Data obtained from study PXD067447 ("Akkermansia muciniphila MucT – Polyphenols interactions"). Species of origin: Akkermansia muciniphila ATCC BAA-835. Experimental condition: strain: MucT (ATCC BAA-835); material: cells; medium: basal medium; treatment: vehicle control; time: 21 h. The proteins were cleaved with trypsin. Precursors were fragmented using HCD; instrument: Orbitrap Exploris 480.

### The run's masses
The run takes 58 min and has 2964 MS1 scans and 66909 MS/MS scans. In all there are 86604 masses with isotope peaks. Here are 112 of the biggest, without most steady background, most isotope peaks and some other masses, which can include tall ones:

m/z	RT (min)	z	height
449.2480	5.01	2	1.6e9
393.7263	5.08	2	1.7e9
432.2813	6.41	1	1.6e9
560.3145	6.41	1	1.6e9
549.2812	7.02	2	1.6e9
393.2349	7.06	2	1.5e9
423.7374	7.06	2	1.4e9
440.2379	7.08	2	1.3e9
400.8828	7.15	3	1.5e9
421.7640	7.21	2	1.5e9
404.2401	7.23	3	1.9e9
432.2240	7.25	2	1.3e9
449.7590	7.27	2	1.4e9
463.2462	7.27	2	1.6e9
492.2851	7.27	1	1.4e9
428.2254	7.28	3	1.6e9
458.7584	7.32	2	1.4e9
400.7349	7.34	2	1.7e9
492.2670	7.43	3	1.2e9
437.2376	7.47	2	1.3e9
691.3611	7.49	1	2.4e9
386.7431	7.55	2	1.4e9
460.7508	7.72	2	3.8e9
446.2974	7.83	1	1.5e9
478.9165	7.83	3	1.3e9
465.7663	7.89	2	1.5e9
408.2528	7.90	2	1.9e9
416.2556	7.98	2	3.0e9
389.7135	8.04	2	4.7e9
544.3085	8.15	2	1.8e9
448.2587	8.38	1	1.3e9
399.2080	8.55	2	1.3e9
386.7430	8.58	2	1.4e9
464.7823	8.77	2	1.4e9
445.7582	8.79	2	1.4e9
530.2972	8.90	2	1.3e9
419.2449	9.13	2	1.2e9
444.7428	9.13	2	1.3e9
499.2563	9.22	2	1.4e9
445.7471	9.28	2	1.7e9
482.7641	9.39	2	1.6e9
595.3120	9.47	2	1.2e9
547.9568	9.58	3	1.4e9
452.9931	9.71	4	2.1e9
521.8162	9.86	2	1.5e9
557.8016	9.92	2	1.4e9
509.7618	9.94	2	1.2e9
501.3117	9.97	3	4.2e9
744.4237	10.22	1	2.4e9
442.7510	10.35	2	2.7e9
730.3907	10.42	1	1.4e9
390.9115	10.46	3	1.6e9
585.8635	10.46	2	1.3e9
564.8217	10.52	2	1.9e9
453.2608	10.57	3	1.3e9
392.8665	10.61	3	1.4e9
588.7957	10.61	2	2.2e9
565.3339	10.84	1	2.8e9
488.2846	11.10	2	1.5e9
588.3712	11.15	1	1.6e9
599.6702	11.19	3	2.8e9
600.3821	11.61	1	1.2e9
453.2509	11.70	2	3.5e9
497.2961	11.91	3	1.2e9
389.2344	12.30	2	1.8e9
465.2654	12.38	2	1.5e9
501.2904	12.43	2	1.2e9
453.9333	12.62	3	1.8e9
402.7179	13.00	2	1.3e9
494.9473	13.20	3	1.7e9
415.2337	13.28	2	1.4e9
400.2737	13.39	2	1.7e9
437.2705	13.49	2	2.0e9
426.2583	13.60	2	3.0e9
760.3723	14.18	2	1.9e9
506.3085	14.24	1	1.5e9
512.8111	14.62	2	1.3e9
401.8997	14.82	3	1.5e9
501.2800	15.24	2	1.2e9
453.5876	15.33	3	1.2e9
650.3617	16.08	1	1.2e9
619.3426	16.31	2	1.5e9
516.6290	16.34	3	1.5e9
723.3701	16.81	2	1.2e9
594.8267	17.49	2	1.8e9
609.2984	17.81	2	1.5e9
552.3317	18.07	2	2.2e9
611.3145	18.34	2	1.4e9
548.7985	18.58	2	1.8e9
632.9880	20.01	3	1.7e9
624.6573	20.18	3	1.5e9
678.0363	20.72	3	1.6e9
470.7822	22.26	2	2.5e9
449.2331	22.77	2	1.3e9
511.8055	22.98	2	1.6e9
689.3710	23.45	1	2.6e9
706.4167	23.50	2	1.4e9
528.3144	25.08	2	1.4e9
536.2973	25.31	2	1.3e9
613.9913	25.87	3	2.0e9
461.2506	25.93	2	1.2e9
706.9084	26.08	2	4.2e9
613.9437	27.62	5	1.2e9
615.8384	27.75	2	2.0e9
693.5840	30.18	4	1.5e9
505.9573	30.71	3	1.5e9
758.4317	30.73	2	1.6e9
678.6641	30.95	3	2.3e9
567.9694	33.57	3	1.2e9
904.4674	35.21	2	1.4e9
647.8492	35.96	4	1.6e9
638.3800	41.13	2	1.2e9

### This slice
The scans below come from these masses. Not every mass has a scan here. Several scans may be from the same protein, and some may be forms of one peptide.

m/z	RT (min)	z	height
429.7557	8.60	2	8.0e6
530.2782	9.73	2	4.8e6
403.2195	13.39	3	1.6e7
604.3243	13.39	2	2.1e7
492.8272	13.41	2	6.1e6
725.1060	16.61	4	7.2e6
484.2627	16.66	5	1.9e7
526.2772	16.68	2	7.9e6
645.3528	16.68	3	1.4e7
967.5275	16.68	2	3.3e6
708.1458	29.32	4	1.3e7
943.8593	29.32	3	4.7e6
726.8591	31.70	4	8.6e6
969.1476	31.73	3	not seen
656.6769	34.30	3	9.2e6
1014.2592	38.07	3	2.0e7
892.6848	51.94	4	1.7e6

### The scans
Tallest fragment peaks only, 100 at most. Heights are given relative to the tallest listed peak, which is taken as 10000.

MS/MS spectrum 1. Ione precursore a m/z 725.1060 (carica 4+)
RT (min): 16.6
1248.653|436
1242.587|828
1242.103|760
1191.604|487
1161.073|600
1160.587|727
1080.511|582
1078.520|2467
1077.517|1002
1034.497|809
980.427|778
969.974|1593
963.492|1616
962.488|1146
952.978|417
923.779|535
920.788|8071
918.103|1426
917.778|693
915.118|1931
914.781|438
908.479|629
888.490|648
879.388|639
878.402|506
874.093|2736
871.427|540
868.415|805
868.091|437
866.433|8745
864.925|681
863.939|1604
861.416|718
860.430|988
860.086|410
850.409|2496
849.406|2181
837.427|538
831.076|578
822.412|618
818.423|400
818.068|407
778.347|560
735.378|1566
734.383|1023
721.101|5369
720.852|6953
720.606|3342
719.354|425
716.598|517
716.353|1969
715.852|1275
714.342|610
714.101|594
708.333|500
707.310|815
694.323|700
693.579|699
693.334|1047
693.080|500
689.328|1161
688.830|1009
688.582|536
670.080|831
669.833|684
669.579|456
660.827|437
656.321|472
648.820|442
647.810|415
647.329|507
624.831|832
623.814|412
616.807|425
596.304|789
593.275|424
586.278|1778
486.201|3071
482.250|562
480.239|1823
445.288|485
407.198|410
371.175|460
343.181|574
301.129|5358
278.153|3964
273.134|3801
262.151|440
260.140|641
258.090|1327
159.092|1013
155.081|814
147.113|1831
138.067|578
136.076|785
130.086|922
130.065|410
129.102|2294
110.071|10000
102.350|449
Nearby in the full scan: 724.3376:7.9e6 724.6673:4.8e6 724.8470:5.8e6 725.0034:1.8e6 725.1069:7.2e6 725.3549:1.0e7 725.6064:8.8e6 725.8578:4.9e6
Candidate sequences: no peptide assigned

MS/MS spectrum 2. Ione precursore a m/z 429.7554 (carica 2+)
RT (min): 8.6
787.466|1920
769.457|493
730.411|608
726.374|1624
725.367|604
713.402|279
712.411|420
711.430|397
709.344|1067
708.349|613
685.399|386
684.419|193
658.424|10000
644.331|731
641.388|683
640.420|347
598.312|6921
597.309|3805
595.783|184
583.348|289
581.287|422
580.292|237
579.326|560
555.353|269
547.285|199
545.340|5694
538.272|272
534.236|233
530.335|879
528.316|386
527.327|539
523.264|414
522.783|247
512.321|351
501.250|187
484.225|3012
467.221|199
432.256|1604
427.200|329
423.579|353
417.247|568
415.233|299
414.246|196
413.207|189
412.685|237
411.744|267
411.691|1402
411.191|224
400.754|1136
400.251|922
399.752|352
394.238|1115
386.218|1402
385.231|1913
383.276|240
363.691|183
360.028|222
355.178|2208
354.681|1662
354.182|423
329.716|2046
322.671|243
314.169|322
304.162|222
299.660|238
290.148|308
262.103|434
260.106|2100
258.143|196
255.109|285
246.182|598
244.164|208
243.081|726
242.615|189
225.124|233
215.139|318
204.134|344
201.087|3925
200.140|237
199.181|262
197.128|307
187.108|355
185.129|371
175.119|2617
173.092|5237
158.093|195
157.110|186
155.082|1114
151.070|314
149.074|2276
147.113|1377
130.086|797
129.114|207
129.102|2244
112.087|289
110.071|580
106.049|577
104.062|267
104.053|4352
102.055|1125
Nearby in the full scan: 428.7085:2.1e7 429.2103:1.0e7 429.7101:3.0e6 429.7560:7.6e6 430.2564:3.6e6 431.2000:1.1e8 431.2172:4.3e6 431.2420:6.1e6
Candidate sequences:
#1 AEIIREK - 0.99
Protein: TDP-4-keto-6-deoxy-D-glucose transaminase (Amuc_0501, B2UNW9)
Assignments: 102.06: imm E; 112.09: imm R-NH3; 129.10: y1-H2O+; 129.11: imm R; 130.09: y1-NH3+; 147.11: y1+; 173.09: a2+; 201.09: b2+; 258.14: y2-H2O+; 314.17: b3+; 329.72: y5++; 383.28: internal IIR; 385.23: y6-H2O++; 394.24: y6++; 414.25: y3-H2O+; 415.23: y3-NH3+; 432.26: y3+; 512.32: internal EIIR; 527.33: y4-H2O+; 528.32: y4-NH3+; 545.34: y4+; 640.42: y5-H2O+; 658.42: y5+; 769.46: y6-H2O+; 787.47: y6+

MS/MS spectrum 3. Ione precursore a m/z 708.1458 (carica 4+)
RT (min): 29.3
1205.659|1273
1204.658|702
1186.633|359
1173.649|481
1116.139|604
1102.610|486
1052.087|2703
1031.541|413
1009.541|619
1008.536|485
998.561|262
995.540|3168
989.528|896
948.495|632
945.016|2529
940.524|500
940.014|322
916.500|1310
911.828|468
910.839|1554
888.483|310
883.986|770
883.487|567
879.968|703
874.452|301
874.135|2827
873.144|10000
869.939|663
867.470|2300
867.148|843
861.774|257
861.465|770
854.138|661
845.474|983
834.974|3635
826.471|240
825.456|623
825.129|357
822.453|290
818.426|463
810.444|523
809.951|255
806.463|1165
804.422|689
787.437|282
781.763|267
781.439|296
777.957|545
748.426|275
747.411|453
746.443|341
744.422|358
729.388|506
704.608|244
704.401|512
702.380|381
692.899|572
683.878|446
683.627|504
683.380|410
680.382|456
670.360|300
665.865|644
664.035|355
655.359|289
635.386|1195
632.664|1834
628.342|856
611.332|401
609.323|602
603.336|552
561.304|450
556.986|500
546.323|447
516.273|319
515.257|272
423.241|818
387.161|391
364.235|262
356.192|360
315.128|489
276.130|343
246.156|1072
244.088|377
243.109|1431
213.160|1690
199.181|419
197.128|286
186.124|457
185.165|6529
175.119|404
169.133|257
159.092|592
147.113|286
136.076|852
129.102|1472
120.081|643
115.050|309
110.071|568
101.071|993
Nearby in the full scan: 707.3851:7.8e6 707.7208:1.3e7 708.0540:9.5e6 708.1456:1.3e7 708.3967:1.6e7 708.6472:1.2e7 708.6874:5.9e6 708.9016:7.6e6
Candidate sequences:
#1 VIGSNQKLTGYGGGLDAKRELLALEAR - 0.99
Protein: Methylated-DNA--protein-cysteine methyltransferase (Amuc_1567, B2ULK1)
Assignments: 101.07: imm Q; 115.05: internal GG; 136.08: imm Y; 175.12: y1+; 185.17: a2+; 213.16: b2+; 243.11: internal NQ; 246.16: y2+; 387.16: internal GSNQ; 556.99: y16+++; 611.33: y17+++; 635.39: y11++; 664.04: y19+++; 683.38: y26++++; 683.63: y26++++ 13C; 683.88: y26++++ 13C2; 692.90: y12++; 744.42: y21+++; 777.96: y14++; 781.44: b23+++; 806.46: y15++; 825.13: y23+++; 826.47: y16-NH3++; 834.97: y16++; 854.14: y24+++; 873.14: y25+++; 910.84: y26+++; 916.50: y17++; 945.02: y18++; 995.54: y19++; 998.56: b10+; 1052.09: y20++; 1116.14: y21++

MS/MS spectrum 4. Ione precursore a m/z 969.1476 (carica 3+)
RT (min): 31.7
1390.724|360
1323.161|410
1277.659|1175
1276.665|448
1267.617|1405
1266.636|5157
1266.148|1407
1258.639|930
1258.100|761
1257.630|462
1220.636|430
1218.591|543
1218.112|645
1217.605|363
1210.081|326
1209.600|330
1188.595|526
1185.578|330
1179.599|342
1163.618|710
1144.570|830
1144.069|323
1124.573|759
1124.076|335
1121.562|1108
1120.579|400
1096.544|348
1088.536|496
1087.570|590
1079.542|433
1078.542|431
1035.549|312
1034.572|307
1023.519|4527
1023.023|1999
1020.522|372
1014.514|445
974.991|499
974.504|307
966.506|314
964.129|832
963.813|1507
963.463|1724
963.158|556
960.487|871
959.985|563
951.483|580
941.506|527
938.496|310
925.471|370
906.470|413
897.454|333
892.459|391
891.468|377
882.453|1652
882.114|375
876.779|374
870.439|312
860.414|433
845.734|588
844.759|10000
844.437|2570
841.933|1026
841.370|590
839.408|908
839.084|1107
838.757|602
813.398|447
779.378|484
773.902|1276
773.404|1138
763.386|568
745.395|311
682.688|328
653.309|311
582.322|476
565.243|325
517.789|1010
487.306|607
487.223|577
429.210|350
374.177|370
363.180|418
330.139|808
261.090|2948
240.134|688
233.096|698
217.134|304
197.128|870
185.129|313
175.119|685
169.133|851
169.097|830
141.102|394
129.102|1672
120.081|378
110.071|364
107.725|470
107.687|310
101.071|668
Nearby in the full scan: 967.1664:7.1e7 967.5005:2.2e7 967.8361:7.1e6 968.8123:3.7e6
Candidate sequences:
#1 MEIPFNQPHQHGPELDYIRDAIQR isolated at M+1 - 0.50
#2 MEIPFNQPH[+15.9949]LHGPELDYIRDAIQR - 0.20
#3 MEIPFNQPHLH[+15.9949]GPELDYIRDAIQR - 0.15
#4 other - 0.15
Protein: TDP-4-keto-6-deoxy-D-glucose transaminase (Amuc_0501, B2UNW9), if the peptide is right
Assignments, assuming the first: 101.07: imm Q; 110.07: imm H; 120.08: imm F; 175.12: y1+; 233.10: a2+; 261.09: b2+; 374.18: b3+; 487.31: y4+; 517.79: y8++; 773.40: y13++; 773.90: y13++ 13C; 841.93: y14++; 860.41: b7+; 882.11: y22+++; 882.45: y22+++ 13C; 897.45: y15-NH3++; 974.50: y16++; 1014.51: y17-NH3++; 1023.02: y17++; 1023.52: y17++ 13C; 1034.57: y8+; 1078.54: y18-NH3++; 1144.07: y19++; 1144.57: y19++ 13C; 1217.61: y20++; 1218.11: y20++ 13C; 1257.63: y21-NH3++; 1266.15: y21++
Likely also present: TETTDLGVTQLTLSNGMR (2+), giving 363.18: y3+; 891.47: y8+; 1120.58: y10+; 1276.67: y12+

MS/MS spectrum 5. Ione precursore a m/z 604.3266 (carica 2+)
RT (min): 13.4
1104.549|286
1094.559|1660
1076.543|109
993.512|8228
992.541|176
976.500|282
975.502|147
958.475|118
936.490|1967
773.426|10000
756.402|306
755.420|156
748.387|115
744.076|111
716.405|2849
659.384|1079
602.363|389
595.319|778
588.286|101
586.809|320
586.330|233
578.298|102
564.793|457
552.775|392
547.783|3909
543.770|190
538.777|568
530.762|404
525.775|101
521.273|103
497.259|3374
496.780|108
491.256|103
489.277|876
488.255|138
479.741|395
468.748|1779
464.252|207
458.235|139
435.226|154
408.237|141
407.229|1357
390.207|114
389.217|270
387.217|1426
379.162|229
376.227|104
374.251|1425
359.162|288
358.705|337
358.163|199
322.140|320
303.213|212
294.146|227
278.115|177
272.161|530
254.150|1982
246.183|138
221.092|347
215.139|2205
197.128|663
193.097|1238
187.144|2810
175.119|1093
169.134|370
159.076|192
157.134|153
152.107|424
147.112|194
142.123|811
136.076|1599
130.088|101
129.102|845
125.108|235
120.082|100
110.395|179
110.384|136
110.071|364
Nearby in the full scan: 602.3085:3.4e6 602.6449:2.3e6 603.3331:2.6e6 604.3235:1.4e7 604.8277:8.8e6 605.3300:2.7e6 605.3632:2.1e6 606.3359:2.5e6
Candidate sequences:
#1 LTGYGGGLDAKR - 0.99
Protein: Methylated-DNA--protein-cysteine methyltransferase (Amuc_1567, B2ULK1)
Assignments: 136.08: imm Y; 159.08: internal TG; 175.12: y1+; 187.14: a2+; 193.10: internal GY-CO; 197.13: b2-H2O+; 215.14: b2+; 221.09: internal GY; 254.15: b3-H2O+; 272.16: b3+; 278.12: internal GYG; 303.21: y2+; 322.14: internal TGY; 358.71: y7++; 374.25: y3+; 379.16: internal TGYG; 387.22: y8++; 407.23: a4+; 435.23: b4+; 468.75: y9++; 488.26: y10-H2O++; 489.28: y4+; 497.26: y10++; 538.78: y11-H2O++; 547.78: y11++; 595.32: p-H2O++; 602.36: y5+; 659.38: y6+; 716.41: y7+; 755.42: y8-H2O+; 756.40: y8-NH3+; 773.43: y8+; 936.49: y9+; 975.50: y10-H2O+; 993.51: y10+; 1076.54: y11-H2O+; 1094.56: y11+

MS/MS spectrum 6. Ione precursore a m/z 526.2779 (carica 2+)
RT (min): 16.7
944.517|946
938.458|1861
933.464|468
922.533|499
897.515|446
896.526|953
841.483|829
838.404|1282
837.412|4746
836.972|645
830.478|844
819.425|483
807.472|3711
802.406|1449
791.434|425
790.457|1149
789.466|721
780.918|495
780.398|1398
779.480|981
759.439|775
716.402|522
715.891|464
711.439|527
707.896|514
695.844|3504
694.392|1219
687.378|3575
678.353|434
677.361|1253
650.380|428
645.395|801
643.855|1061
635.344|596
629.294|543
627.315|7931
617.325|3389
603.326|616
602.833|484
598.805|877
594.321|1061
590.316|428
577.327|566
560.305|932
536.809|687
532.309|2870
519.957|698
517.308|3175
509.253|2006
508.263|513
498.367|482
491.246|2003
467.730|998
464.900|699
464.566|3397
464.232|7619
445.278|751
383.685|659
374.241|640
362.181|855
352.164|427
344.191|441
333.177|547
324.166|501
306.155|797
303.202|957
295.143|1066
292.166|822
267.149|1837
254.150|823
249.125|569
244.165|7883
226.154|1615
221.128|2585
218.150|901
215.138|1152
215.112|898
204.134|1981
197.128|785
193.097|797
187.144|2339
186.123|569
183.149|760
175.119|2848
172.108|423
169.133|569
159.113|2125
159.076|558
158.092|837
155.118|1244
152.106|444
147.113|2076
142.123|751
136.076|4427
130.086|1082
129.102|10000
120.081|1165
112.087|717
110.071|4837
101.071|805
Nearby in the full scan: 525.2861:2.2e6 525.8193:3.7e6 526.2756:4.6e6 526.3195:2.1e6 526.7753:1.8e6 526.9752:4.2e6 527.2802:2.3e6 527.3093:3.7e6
Compared with scan 5, this peptide measures about 156.10 Da lighter. Recurring here: that scan's b2+. Shifted by that mass: scan 5's y2+ to 147.11 (y1+ here), y3+ to 218.15 (y2+ here), y4+ to 333.18 (y3+ here), y7+ to 560.31 (y6+ here), y8+ to 617.33 (y7+ here).
Candidate sequences:
#1 LTGYGGGLDAK - 0.99
Protein: Methylated-DNA--protein-cysteine methyltransferase (Amuc_1567, B2ULK1)
Assignments: 129.10: y1-H2O+; 130.09: y1-NH3+; 136.08: imm Y; 147.11: y1+; 187.14: a2+; 197.13: b2-H2O+; 215.14: b2+; 218.15: y2+; 244.17: a3+; 254.15: b3-H2O+; 333.18: y3+; 560.31: y6+; 617.33: y7+; 837.41: y9+; 938.46: y10+

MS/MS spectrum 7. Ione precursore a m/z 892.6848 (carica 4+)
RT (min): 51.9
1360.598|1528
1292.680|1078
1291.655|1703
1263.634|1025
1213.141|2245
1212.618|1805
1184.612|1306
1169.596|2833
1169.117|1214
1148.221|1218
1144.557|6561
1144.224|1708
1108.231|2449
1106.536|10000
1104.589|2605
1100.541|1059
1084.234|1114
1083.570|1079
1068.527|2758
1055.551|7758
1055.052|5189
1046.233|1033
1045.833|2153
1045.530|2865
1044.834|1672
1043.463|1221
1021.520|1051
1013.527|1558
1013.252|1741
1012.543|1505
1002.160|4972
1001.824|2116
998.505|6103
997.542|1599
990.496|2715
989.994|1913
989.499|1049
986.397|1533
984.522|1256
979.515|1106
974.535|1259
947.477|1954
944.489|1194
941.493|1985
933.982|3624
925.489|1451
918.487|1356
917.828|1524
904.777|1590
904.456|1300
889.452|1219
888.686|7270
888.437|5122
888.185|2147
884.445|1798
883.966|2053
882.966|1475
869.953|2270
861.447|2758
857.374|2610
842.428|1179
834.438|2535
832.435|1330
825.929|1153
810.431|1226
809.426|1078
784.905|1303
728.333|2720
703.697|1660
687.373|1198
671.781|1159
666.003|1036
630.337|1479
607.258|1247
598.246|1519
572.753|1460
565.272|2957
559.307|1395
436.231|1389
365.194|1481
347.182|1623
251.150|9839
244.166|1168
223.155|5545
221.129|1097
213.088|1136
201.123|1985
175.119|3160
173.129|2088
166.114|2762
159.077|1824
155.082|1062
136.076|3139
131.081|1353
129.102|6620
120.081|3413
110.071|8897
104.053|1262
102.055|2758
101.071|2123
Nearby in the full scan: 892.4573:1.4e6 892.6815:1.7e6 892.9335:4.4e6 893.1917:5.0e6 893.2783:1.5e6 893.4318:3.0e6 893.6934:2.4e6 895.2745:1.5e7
Candidate sequences:
#1 HLNAEYEEGTSEVIEQAVSQLREYFQGERR - 0.99
Protein: Methylated-DNA--protein-cysteine methyltransferase (Amuc_1567, B2ULK1)
Assignments: 101.07: imm Q; 102.06: imm E; 110.07: imm H; 120.08: imm F; 131.08: internal GT-CO; 136.08: imm Y; 159.08: internal GT; 166.11: y2++; 175.12: y1+; 223.16: a2+; 251.15: b2+; 347.18: b3-H2O+; 365.19: b3+; 436.23: b4+; 565.27: b5+; 572.75: b10++; 607.26: b11-H2O++; 666.00: y16+++; 671.78: b12-H2O++; 703.70: y17+++; 728.33: b6+; 784.91: y12++; 825.93: y13-NH3++; 834.44: y13++; 842.43: y21+++; 857.37: b7+; 861.45: y22+++; 869.95: y14++; 888.19: p-H2O++++; 888.44: p-NH3++++; 888.69: p-NH3++++ 13C; 904.46: y23+++; 933.98: y15++; 947.48: y24+++; 989.50: y16-H2O++; 989.99: y16-NH3++; 990.50: y16-NH3++ 13C; 998.51: y16++; 1001.82: y25+++; 1002.16: y25+++ 13C; 1043.46: b9+; 1044.83: y26+++; 1055.05: y17++; 1055.55: y17++ 13C; 1068.53: y27+++; 1104.59: y18++; 1106.54: y28+++; 1144.22: y29+++; 1144.56: y29+++ 13C; 1169.12: y19++; 1212.62: y20++; 1291.66: y22++

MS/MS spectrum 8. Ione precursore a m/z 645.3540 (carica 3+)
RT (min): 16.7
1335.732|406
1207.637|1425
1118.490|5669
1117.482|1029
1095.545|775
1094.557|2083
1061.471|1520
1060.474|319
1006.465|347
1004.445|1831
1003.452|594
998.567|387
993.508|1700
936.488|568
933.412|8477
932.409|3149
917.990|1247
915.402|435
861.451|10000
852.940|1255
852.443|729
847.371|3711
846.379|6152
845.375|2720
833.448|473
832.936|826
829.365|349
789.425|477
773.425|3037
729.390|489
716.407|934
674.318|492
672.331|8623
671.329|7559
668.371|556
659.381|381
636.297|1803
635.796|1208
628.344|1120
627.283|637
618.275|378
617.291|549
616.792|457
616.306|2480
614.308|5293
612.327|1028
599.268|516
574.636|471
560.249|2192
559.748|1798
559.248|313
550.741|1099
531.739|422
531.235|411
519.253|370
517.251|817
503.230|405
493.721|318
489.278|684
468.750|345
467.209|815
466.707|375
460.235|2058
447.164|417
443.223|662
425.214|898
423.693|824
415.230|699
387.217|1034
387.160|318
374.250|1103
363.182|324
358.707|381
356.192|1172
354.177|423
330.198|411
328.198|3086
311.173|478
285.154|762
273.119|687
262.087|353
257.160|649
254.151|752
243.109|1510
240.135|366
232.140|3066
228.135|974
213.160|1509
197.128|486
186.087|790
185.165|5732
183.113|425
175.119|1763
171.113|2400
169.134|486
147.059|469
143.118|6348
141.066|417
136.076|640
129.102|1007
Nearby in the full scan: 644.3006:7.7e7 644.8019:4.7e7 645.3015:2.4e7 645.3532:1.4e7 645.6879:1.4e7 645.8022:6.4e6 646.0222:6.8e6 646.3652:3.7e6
Compared with scan 5, this peptide measures about 726.40 Da heavier. The peaks in common include scan 5's y7+, y7++, y8+, y8++, y9+, y9++, y10+ and y11+. Moved by the same mass: that scan's b3+ to 998.57 (b10+ here).
Candidate sequences:
#1 VIGSNQKLTGYGGGLDAKR - 0.99
Protein: Methylated-DNA--protein-cysteine methyltransferase (Amuc_1567, B2ULK1)
Assignments: 136.08: imm Y; 175.12: y1+; 185.17: a2+; 213.16: b2+; 228.14: internal GGL; 285.15: internal GGGL; 330.20: y6++; 358.71: y7++; 374.25: y3+; 387.16: internal GSNQ; 387.22: y8++; 460.24: y9-NH3++; 468.75: y9++; 489.28: y4+; 574.64: y17+++; 612.33: y18+++; 659.38: y6+; 668.37: y13++; 716.41: y7+; 773.43: y8+; 789.43: y15++; 832.94: y16++; 852.44: y17-H2O++; 852.94: y17-NH3++; 861.45: y17++; 917.99: y18++; 936.49: y9+; 993.51: y10+; 998.57: b10+; 1094.56: y11+; 1207.64: y12+; 1335.73: y13+

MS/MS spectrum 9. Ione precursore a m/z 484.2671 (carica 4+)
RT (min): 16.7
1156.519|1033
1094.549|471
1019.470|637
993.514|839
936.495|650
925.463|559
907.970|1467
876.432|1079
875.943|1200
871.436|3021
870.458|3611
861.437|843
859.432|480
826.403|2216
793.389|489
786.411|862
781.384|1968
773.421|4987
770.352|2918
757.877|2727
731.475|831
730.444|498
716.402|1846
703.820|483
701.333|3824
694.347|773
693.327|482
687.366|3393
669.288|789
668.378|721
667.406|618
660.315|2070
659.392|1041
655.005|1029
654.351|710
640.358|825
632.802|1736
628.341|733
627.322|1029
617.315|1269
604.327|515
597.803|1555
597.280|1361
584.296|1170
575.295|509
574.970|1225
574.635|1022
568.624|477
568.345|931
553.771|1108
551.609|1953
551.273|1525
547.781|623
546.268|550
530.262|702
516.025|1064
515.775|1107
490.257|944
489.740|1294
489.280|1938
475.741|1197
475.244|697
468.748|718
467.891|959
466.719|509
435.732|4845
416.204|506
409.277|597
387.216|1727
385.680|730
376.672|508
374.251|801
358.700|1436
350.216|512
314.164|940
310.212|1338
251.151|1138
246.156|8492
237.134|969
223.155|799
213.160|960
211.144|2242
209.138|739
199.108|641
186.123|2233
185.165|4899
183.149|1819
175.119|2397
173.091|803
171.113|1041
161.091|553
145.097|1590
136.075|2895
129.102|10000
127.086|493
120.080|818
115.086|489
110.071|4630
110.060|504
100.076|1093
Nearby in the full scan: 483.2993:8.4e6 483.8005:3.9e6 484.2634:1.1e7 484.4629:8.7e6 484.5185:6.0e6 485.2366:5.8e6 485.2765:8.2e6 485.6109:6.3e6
The same neutral mass as scan 8, at another charge and at about the same time. Shared peaks include scan 8's y8++, y9+, y9++, y10+, y11+, y13++, y17++ and y17+++.
Candidate sequences:
#1 VIGSNQKLTGYGGGLDAKR - 0.98
Protein: Methylated-DNA--protein-cysteine methyltransferase (Amuc_1567, B2ULK1)
Assignments: 136.08: imm Y; 175.12: y1+; 185.17: a2+; 213.16: b2+; 358.70: y7++; 374.25: y3+; 387.22: y8++; 468.75: y9++; 489.28: y4+; 547.78: y11++; 574.64: y17+++; 574.97: y17+++ 13C; 604.33: y12++; 659.39: y6+; 668.38: y13++; 716.40: y7+; 773.42: y8+; 861.44: y17++; 936.50: y9+; 993.51: y10+; 1094.55: y11+

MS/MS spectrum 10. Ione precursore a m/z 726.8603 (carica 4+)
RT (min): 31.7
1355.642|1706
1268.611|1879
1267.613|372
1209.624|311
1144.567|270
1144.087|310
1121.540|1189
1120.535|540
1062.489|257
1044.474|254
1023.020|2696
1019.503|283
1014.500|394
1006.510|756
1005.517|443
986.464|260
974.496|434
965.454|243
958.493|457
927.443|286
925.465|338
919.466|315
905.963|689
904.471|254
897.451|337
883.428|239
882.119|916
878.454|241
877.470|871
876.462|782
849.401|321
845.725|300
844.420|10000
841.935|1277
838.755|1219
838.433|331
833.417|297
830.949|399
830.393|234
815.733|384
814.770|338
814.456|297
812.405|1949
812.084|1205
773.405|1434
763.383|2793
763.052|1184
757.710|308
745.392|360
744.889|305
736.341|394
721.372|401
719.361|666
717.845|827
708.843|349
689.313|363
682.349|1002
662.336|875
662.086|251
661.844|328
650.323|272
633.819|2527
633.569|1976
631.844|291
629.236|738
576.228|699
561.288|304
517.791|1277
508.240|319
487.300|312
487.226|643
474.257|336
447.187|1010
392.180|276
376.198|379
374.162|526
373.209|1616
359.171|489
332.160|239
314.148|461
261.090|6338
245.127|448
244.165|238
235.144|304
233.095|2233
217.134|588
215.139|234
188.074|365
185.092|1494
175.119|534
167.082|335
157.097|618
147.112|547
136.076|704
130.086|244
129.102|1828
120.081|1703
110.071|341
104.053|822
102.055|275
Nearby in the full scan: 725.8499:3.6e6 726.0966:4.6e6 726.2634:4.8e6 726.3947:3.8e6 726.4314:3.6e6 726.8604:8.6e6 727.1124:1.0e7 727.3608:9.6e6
Candidate sequences:
#1 MEIPFNQPHQHGPELDYIRDAIQR - 0.99
Protein: TDP-4-keto-6-deoxy-D-glucose transaminase (Amuc_0501, B2UNW9)
Assignments: 102.06: imm E; 104.05: imm M; 110.07: imm H; 120.08: imm F; 136.08: imm Y; 175.12: y1+; 217.13: internal PF-CO; 233.10: a2+; 245.13: internal PF; 261.09: b2+; 359.17: internal PFN; 392.18: internal LDY; 487.23: internal PFNQ; 487.30: y4+; 517.79: y8++; 631.84: y10++; 633.57: y21++++; 633.82: y21++++ 13C; 661.84: y22++++; 682.35: y17+++; 744.89: y12++; 745.39: y12++ 13C; 763.05: y19+++; 763.38: y19+++ 13C; 773.41: y13++; 830.39: b21+++; 833.42: y14-NH3++; 841.94: y14++; 844.42: y21+++; 882.12: y22+++; 897.45: y15-NH3++; 905.96: y15++; 974.50: y16++; 1014.50: y17-NH3++; 1023.02: y17++

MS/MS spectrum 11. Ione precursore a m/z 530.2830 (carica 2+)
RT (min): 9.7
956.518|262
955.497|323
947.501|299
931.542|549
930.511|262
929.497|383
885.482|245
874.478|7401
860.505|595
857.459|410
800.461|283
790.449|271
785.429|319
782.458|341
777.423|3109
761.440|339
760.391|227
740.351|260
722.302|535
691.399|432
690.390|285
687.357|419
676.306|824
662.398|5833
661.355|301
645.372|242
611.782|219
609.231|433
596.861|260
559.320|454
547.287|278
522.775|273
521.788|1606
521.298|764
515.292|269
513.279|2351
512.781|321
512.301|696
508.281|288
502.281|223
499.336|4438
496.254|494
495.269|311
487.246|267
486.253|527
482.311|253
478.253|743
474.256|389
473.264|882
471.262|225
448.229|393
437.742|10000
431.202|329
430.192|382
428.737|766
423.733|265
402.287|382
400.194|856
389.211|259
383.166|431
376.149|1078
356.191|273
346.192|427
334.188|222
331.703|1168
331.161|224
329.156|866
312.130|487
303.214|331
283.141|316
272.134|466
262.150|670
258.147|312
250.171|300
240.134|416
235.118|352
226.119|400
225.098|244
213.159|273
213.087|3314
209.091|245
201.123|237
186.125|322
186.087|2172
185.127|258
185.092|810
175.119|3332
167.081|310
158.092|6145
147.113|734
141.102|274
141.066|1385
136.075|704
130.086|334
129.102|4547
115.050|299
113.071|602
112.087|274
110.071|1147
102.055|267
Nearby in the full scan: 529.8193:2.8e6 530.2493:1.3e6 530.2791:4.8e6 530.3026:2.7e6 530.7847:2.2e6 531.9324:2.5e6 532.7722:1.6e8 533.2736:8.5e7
Candidate sequences:
#1 NAPDYPVKR - 0.99
Protein: Cation diffusion facilitator family transporter (Amuc_0710, B2UQ12)
Assignments: 112.09: imm R-NH3; 136.08: imm Y; 158.09: a2+; 175.12: y1+; 185.09: internal PD-CO; 186.09: b2+; 213.09: internal PD; 250.17: y4++; 283.14: b3+; 303.21: y2+; 331.70: y5++; 376.15: internal PDY; 402.29: y3+; 428.74: y7-H2O++; 437.74: y7++; 473.26: y8++; 482.31: y4-NH3+; 499.34: y4+; 645.37: y5-NH3+; 662.40: y5+; 760.39: y6-NH3+; 777.42: y6+; 857.46: y7-NH3+; 874.48: y7+

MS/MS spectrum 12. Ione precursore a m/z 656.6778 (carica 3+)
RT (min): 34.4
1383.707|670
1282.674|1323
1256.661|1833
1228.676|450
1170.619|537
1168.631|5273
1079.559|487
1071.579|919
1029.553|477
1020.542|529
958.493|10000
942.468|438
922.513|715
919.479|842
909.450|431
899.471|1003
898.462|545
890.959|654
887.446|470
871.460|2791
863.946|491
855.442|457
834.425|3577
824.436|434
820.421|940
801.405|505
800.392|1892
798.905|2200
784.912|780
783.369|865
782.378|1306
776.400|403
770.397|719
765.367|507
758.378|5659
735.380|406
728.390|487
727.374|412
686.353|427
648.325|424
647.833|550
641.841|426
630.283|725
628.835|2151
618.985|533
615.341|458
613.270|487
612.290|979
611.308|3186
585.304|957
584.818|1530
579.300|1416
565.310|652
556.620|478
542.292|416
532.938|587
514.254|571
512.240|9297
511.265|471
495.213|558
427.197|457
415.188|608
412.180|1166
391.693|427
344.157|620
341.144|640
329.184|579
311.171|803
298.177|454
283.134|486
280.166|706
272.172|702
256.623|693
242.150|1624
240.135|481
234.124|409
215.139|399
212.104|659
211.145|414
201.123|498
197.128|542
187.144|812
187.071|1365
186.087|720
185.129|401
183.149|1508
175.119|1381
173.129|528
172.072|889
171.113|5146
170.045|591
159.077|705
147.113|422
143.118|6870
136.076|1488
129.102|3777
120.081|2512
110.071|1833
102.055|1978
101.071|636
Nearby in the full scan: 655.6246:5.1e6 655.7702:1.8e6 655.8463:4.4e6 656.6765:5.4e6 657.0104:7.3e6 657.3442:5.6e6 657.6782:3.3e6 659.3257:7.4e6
Candidate sequences:
#1 AVASANATNPISIFVPCHR - 0.99
Protein: Methylated-DNA--protein-cysteine methyltransferase (Amuc_1567, B2ULK1)
Assignments: 110.07: imm H; 120.08: imm F; 143.12: a2+; 159.08: internal AS; 171.11: b2+; 173.13: internal IS-CO; 175.12: y1+; 183.15: internal PI-CO; 186.09: internal AN; 197.13: internal VP; 201.12: internal IS; 211.15: internal PI; 212.10: internal NP; 242.15: b3+; 256.62: y4++; 280.17: internal PIS-H2O; 298.18: internal PIS; 311.17: b4-H2O+; 329.18: b4+; 344.16: internal ASAN; 415.19: y3+; 495.21: y4-NH3+; 512.24: y4+; 584.82: y10++; 585.30: b7+; 611.31: y5+; 641.84: y11++; 686.35: b8+; 758.38: y6+; 782.38: b9-H2O+; 783.37: b9-NH3+; 784.91: y14++; 800.39: b9+; 820.42: y15++; 863.95: y16++; 871.46: y7+; 958.49: y8+; 1071.58: y9+; 1079.56: b12-H2O+; 1168.63: y10+; 1282.67: y11+

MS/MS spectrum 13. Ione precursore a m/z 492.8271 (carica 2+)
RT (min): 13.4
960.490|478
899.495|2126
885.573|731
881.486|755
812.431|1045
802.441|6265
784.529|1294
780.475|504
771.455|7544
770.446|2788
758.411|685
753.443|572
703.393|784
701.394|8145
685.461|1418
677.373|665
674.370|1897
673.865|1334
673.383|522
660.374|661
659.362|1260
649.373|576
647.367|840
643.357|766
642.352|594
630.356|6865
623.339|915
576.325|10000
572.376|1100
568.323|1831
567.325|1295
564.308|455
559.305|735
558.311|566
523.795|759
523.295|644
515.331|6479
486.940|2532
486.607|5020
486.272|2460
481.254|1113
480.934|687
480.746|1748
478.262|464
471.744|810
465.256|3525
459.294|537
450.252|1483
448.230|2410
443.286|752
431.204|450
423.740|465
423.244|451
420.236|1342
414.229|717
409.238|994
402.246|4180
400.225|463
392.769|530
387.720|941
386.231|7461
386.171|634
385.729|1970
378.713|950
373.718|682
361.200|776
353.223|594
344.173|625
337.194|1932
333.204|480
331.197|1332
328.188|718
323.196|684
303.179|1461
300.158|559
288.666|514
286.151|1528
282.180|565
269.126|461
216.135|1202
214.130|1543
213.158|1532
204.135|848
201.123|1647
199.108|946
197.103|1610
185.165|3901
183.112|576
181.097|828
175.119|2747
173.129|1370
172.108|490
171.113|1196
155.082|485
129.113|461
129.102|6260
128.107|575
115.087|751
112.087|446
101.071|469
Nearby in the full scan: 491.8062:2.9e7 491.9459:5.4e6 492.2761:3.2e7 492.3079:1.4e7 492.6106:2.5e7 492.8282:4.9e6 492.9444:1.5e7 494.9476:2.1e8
Candidate sequences:
#1 VTVILKPSK - 0.90
Protein: Cation diffusion facilitator family transporter (Amuc_0710, B2UQ12)
Assignments: 129.10: y1-H2O+; 173.13: a2+; 183.11: b2-H2O+; 201.12: b2+; 216.14: y2-H2O+; 282.18: b3-H2O+; 331.20: y3+; 392.77: y7++; 443.29: y8++; 459.29: y4+; 572.38: y5+; 685.46: y6+; 784.53: y7+; 885.57: y8+

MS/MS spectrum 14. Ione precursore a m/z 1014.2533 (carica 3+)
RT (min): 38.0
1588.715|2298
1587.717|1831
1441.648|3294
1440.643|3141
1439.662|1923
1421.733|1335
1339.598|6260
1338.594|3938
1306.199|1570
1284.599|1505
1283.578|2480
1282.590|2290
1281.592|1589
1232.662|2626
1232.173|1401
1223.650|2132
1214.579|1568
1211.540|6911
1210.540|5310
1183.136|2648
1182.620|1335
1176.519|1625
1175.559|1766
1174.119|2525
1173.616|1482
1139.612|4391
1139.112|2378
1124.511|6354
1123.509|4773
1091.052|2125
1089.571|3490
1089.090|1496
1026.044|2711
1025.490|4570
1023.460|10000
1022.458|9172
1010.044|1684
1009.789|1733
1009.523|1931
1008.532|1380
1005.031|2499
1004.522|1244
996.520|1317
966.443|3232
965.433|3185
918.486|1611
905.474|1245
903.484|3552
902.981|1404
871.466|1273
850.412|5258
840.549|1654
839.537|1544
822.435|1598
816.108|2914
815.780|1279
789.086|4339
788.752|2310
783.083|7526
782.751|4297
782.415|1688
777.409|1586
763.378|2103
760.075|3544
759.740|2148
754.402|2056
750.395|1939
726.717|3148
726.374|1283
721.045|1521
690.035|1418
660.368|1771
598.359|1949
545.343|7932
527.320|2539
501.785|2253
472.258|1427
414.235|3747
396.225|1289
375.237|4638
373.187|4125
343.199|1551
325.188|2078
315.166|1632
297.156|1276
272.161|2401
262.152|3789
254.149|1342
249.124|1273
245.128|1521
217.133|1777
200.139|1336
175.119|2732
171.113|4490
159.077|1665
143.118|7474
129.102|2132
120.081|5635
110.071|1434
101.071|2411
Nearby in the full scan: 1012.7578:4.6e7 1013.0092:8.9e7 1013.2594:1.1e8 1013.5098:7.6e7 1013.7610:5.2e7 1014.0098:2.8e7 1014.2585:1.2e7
Candidate sequences: no confident match
Seems to contain ions of: AVTAALAKIAEAEHEKGNPFQVSVFTGASTGDSCDGILSR (4+), giving 171.11: b2+; 175.12: y1+; 262.15: y2+; 272.16: b3+; 343.20: b4+; 375.24: y3+; 414.24: b5+; 527.32: b6+; 545.34: y5+; 598.36: b7+; 660.37: y6+; 763.38: y7+; 839.54: b9+; 850.41: y8+; 965.43: y9+; 1022.46: y10+; 1123.51: y11+; 1210.54: y12+; 1338.59: y14+

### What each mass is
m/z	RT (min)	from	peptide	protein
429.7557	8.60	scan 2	AEIIREK	TDP-4-keto-6-deoxy-D-glucose transaminase (B2UNW9)
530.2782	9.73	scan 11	NAPDYPVKR	Cation diffusion facilitator family transporter (B2UQ12)
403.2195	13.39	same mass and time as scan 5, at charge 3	LTGYGGGLDAKR	Methylated-DNA--protein-cysteine methyltransferase (B2ULK1)
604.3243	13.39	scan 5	LTGYGGGLDAKR	Methylated-DNA--protein-cysteine methyltransferase (B2ULK1)
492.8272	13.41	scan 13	VTVILKPSK	Cation diffusion facilitator family transporter (B2UQ12)
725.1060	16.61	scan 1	unlabelled	-
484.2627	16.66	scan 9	VIGSNQKLTGYGGGLDAKR	Methylated-DNA--protein-cysteine methyltransferase (B2ULK1)
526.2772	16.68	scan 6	LTGYGGGLDAK	Methylated-DNA--protein-cysteine methyltransferase (B2ULK1)
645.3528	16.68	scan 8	VIGSNQKLTGYGGGLDAKR	Methylated-DNA--protein-cysteine methyltransferase (B2ULK1)
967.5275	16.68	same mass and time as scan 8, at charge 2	VIGSNQKLTGYGGGLDAKR	Methylated-DNA--protein-cysteine methyltransferase (B2ULK1)
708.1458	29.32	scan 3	VIGSNQKLTGYGGGLDAKRELLALEAR	Methylated-DNA--protein-cysteine methyltransferase (B2ULK1)
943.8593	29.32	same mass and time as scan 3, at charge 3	VIGSNQKLTGYGGGLDAKRELLALEAR	Methylated-DNA--protein-cysteine methyltransferase (B2ULK1)
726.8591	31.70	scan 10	MEIPFNQPHQHGPELDYIRDAIQR	TDP-4-keto-6-deoxy-D-glucose transaminase (B2UNW9)
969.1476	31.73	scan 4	MEIPFNQPHQHGPELDYIRDAIQR isolated at M+1 (uncertain)	TDP-4-keto-6-deoxy-D-glucose transaminase (B2UNW9), if the peptide is right
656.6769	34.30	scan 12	AVASANATNPISIFVPCHR	Methylated-DNA--protein-cysteine methyltransferase (B2ULK1)
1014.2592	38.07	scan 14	unlabelled	-
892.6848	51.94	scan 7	HLNAEYEEGTSEVIEQAVSQLREYFQGERR	Methylated-DNA--protein-cysteine methyltransferase (B2ULK1)

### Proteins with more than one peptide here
- Scans 2 and 10: 2 peptides of TDP-4-keto-6-deoxy-D-glucose transaminase (Amuc_0501, B2UNW9). These scans cover residues 1-24 and 203-209 of its 379 residues. Scan 4 may belong here too.
- Scans 3, 5, 6, 7, 8, 9 and 12: 6 peptides of Methylated-DNA--protein-cysteine methyltransferase (Amuc_1567, B2ULK1). These scans cover residues 46-75 and 122-167 of its 175 residues.
- Scans 11 and 13: 2 peptides of Cation diffusion facilitator family transporter (Amuc_0710, B2UQ12). These scans cover residues 237-245 and 464-472 of its 476 residues.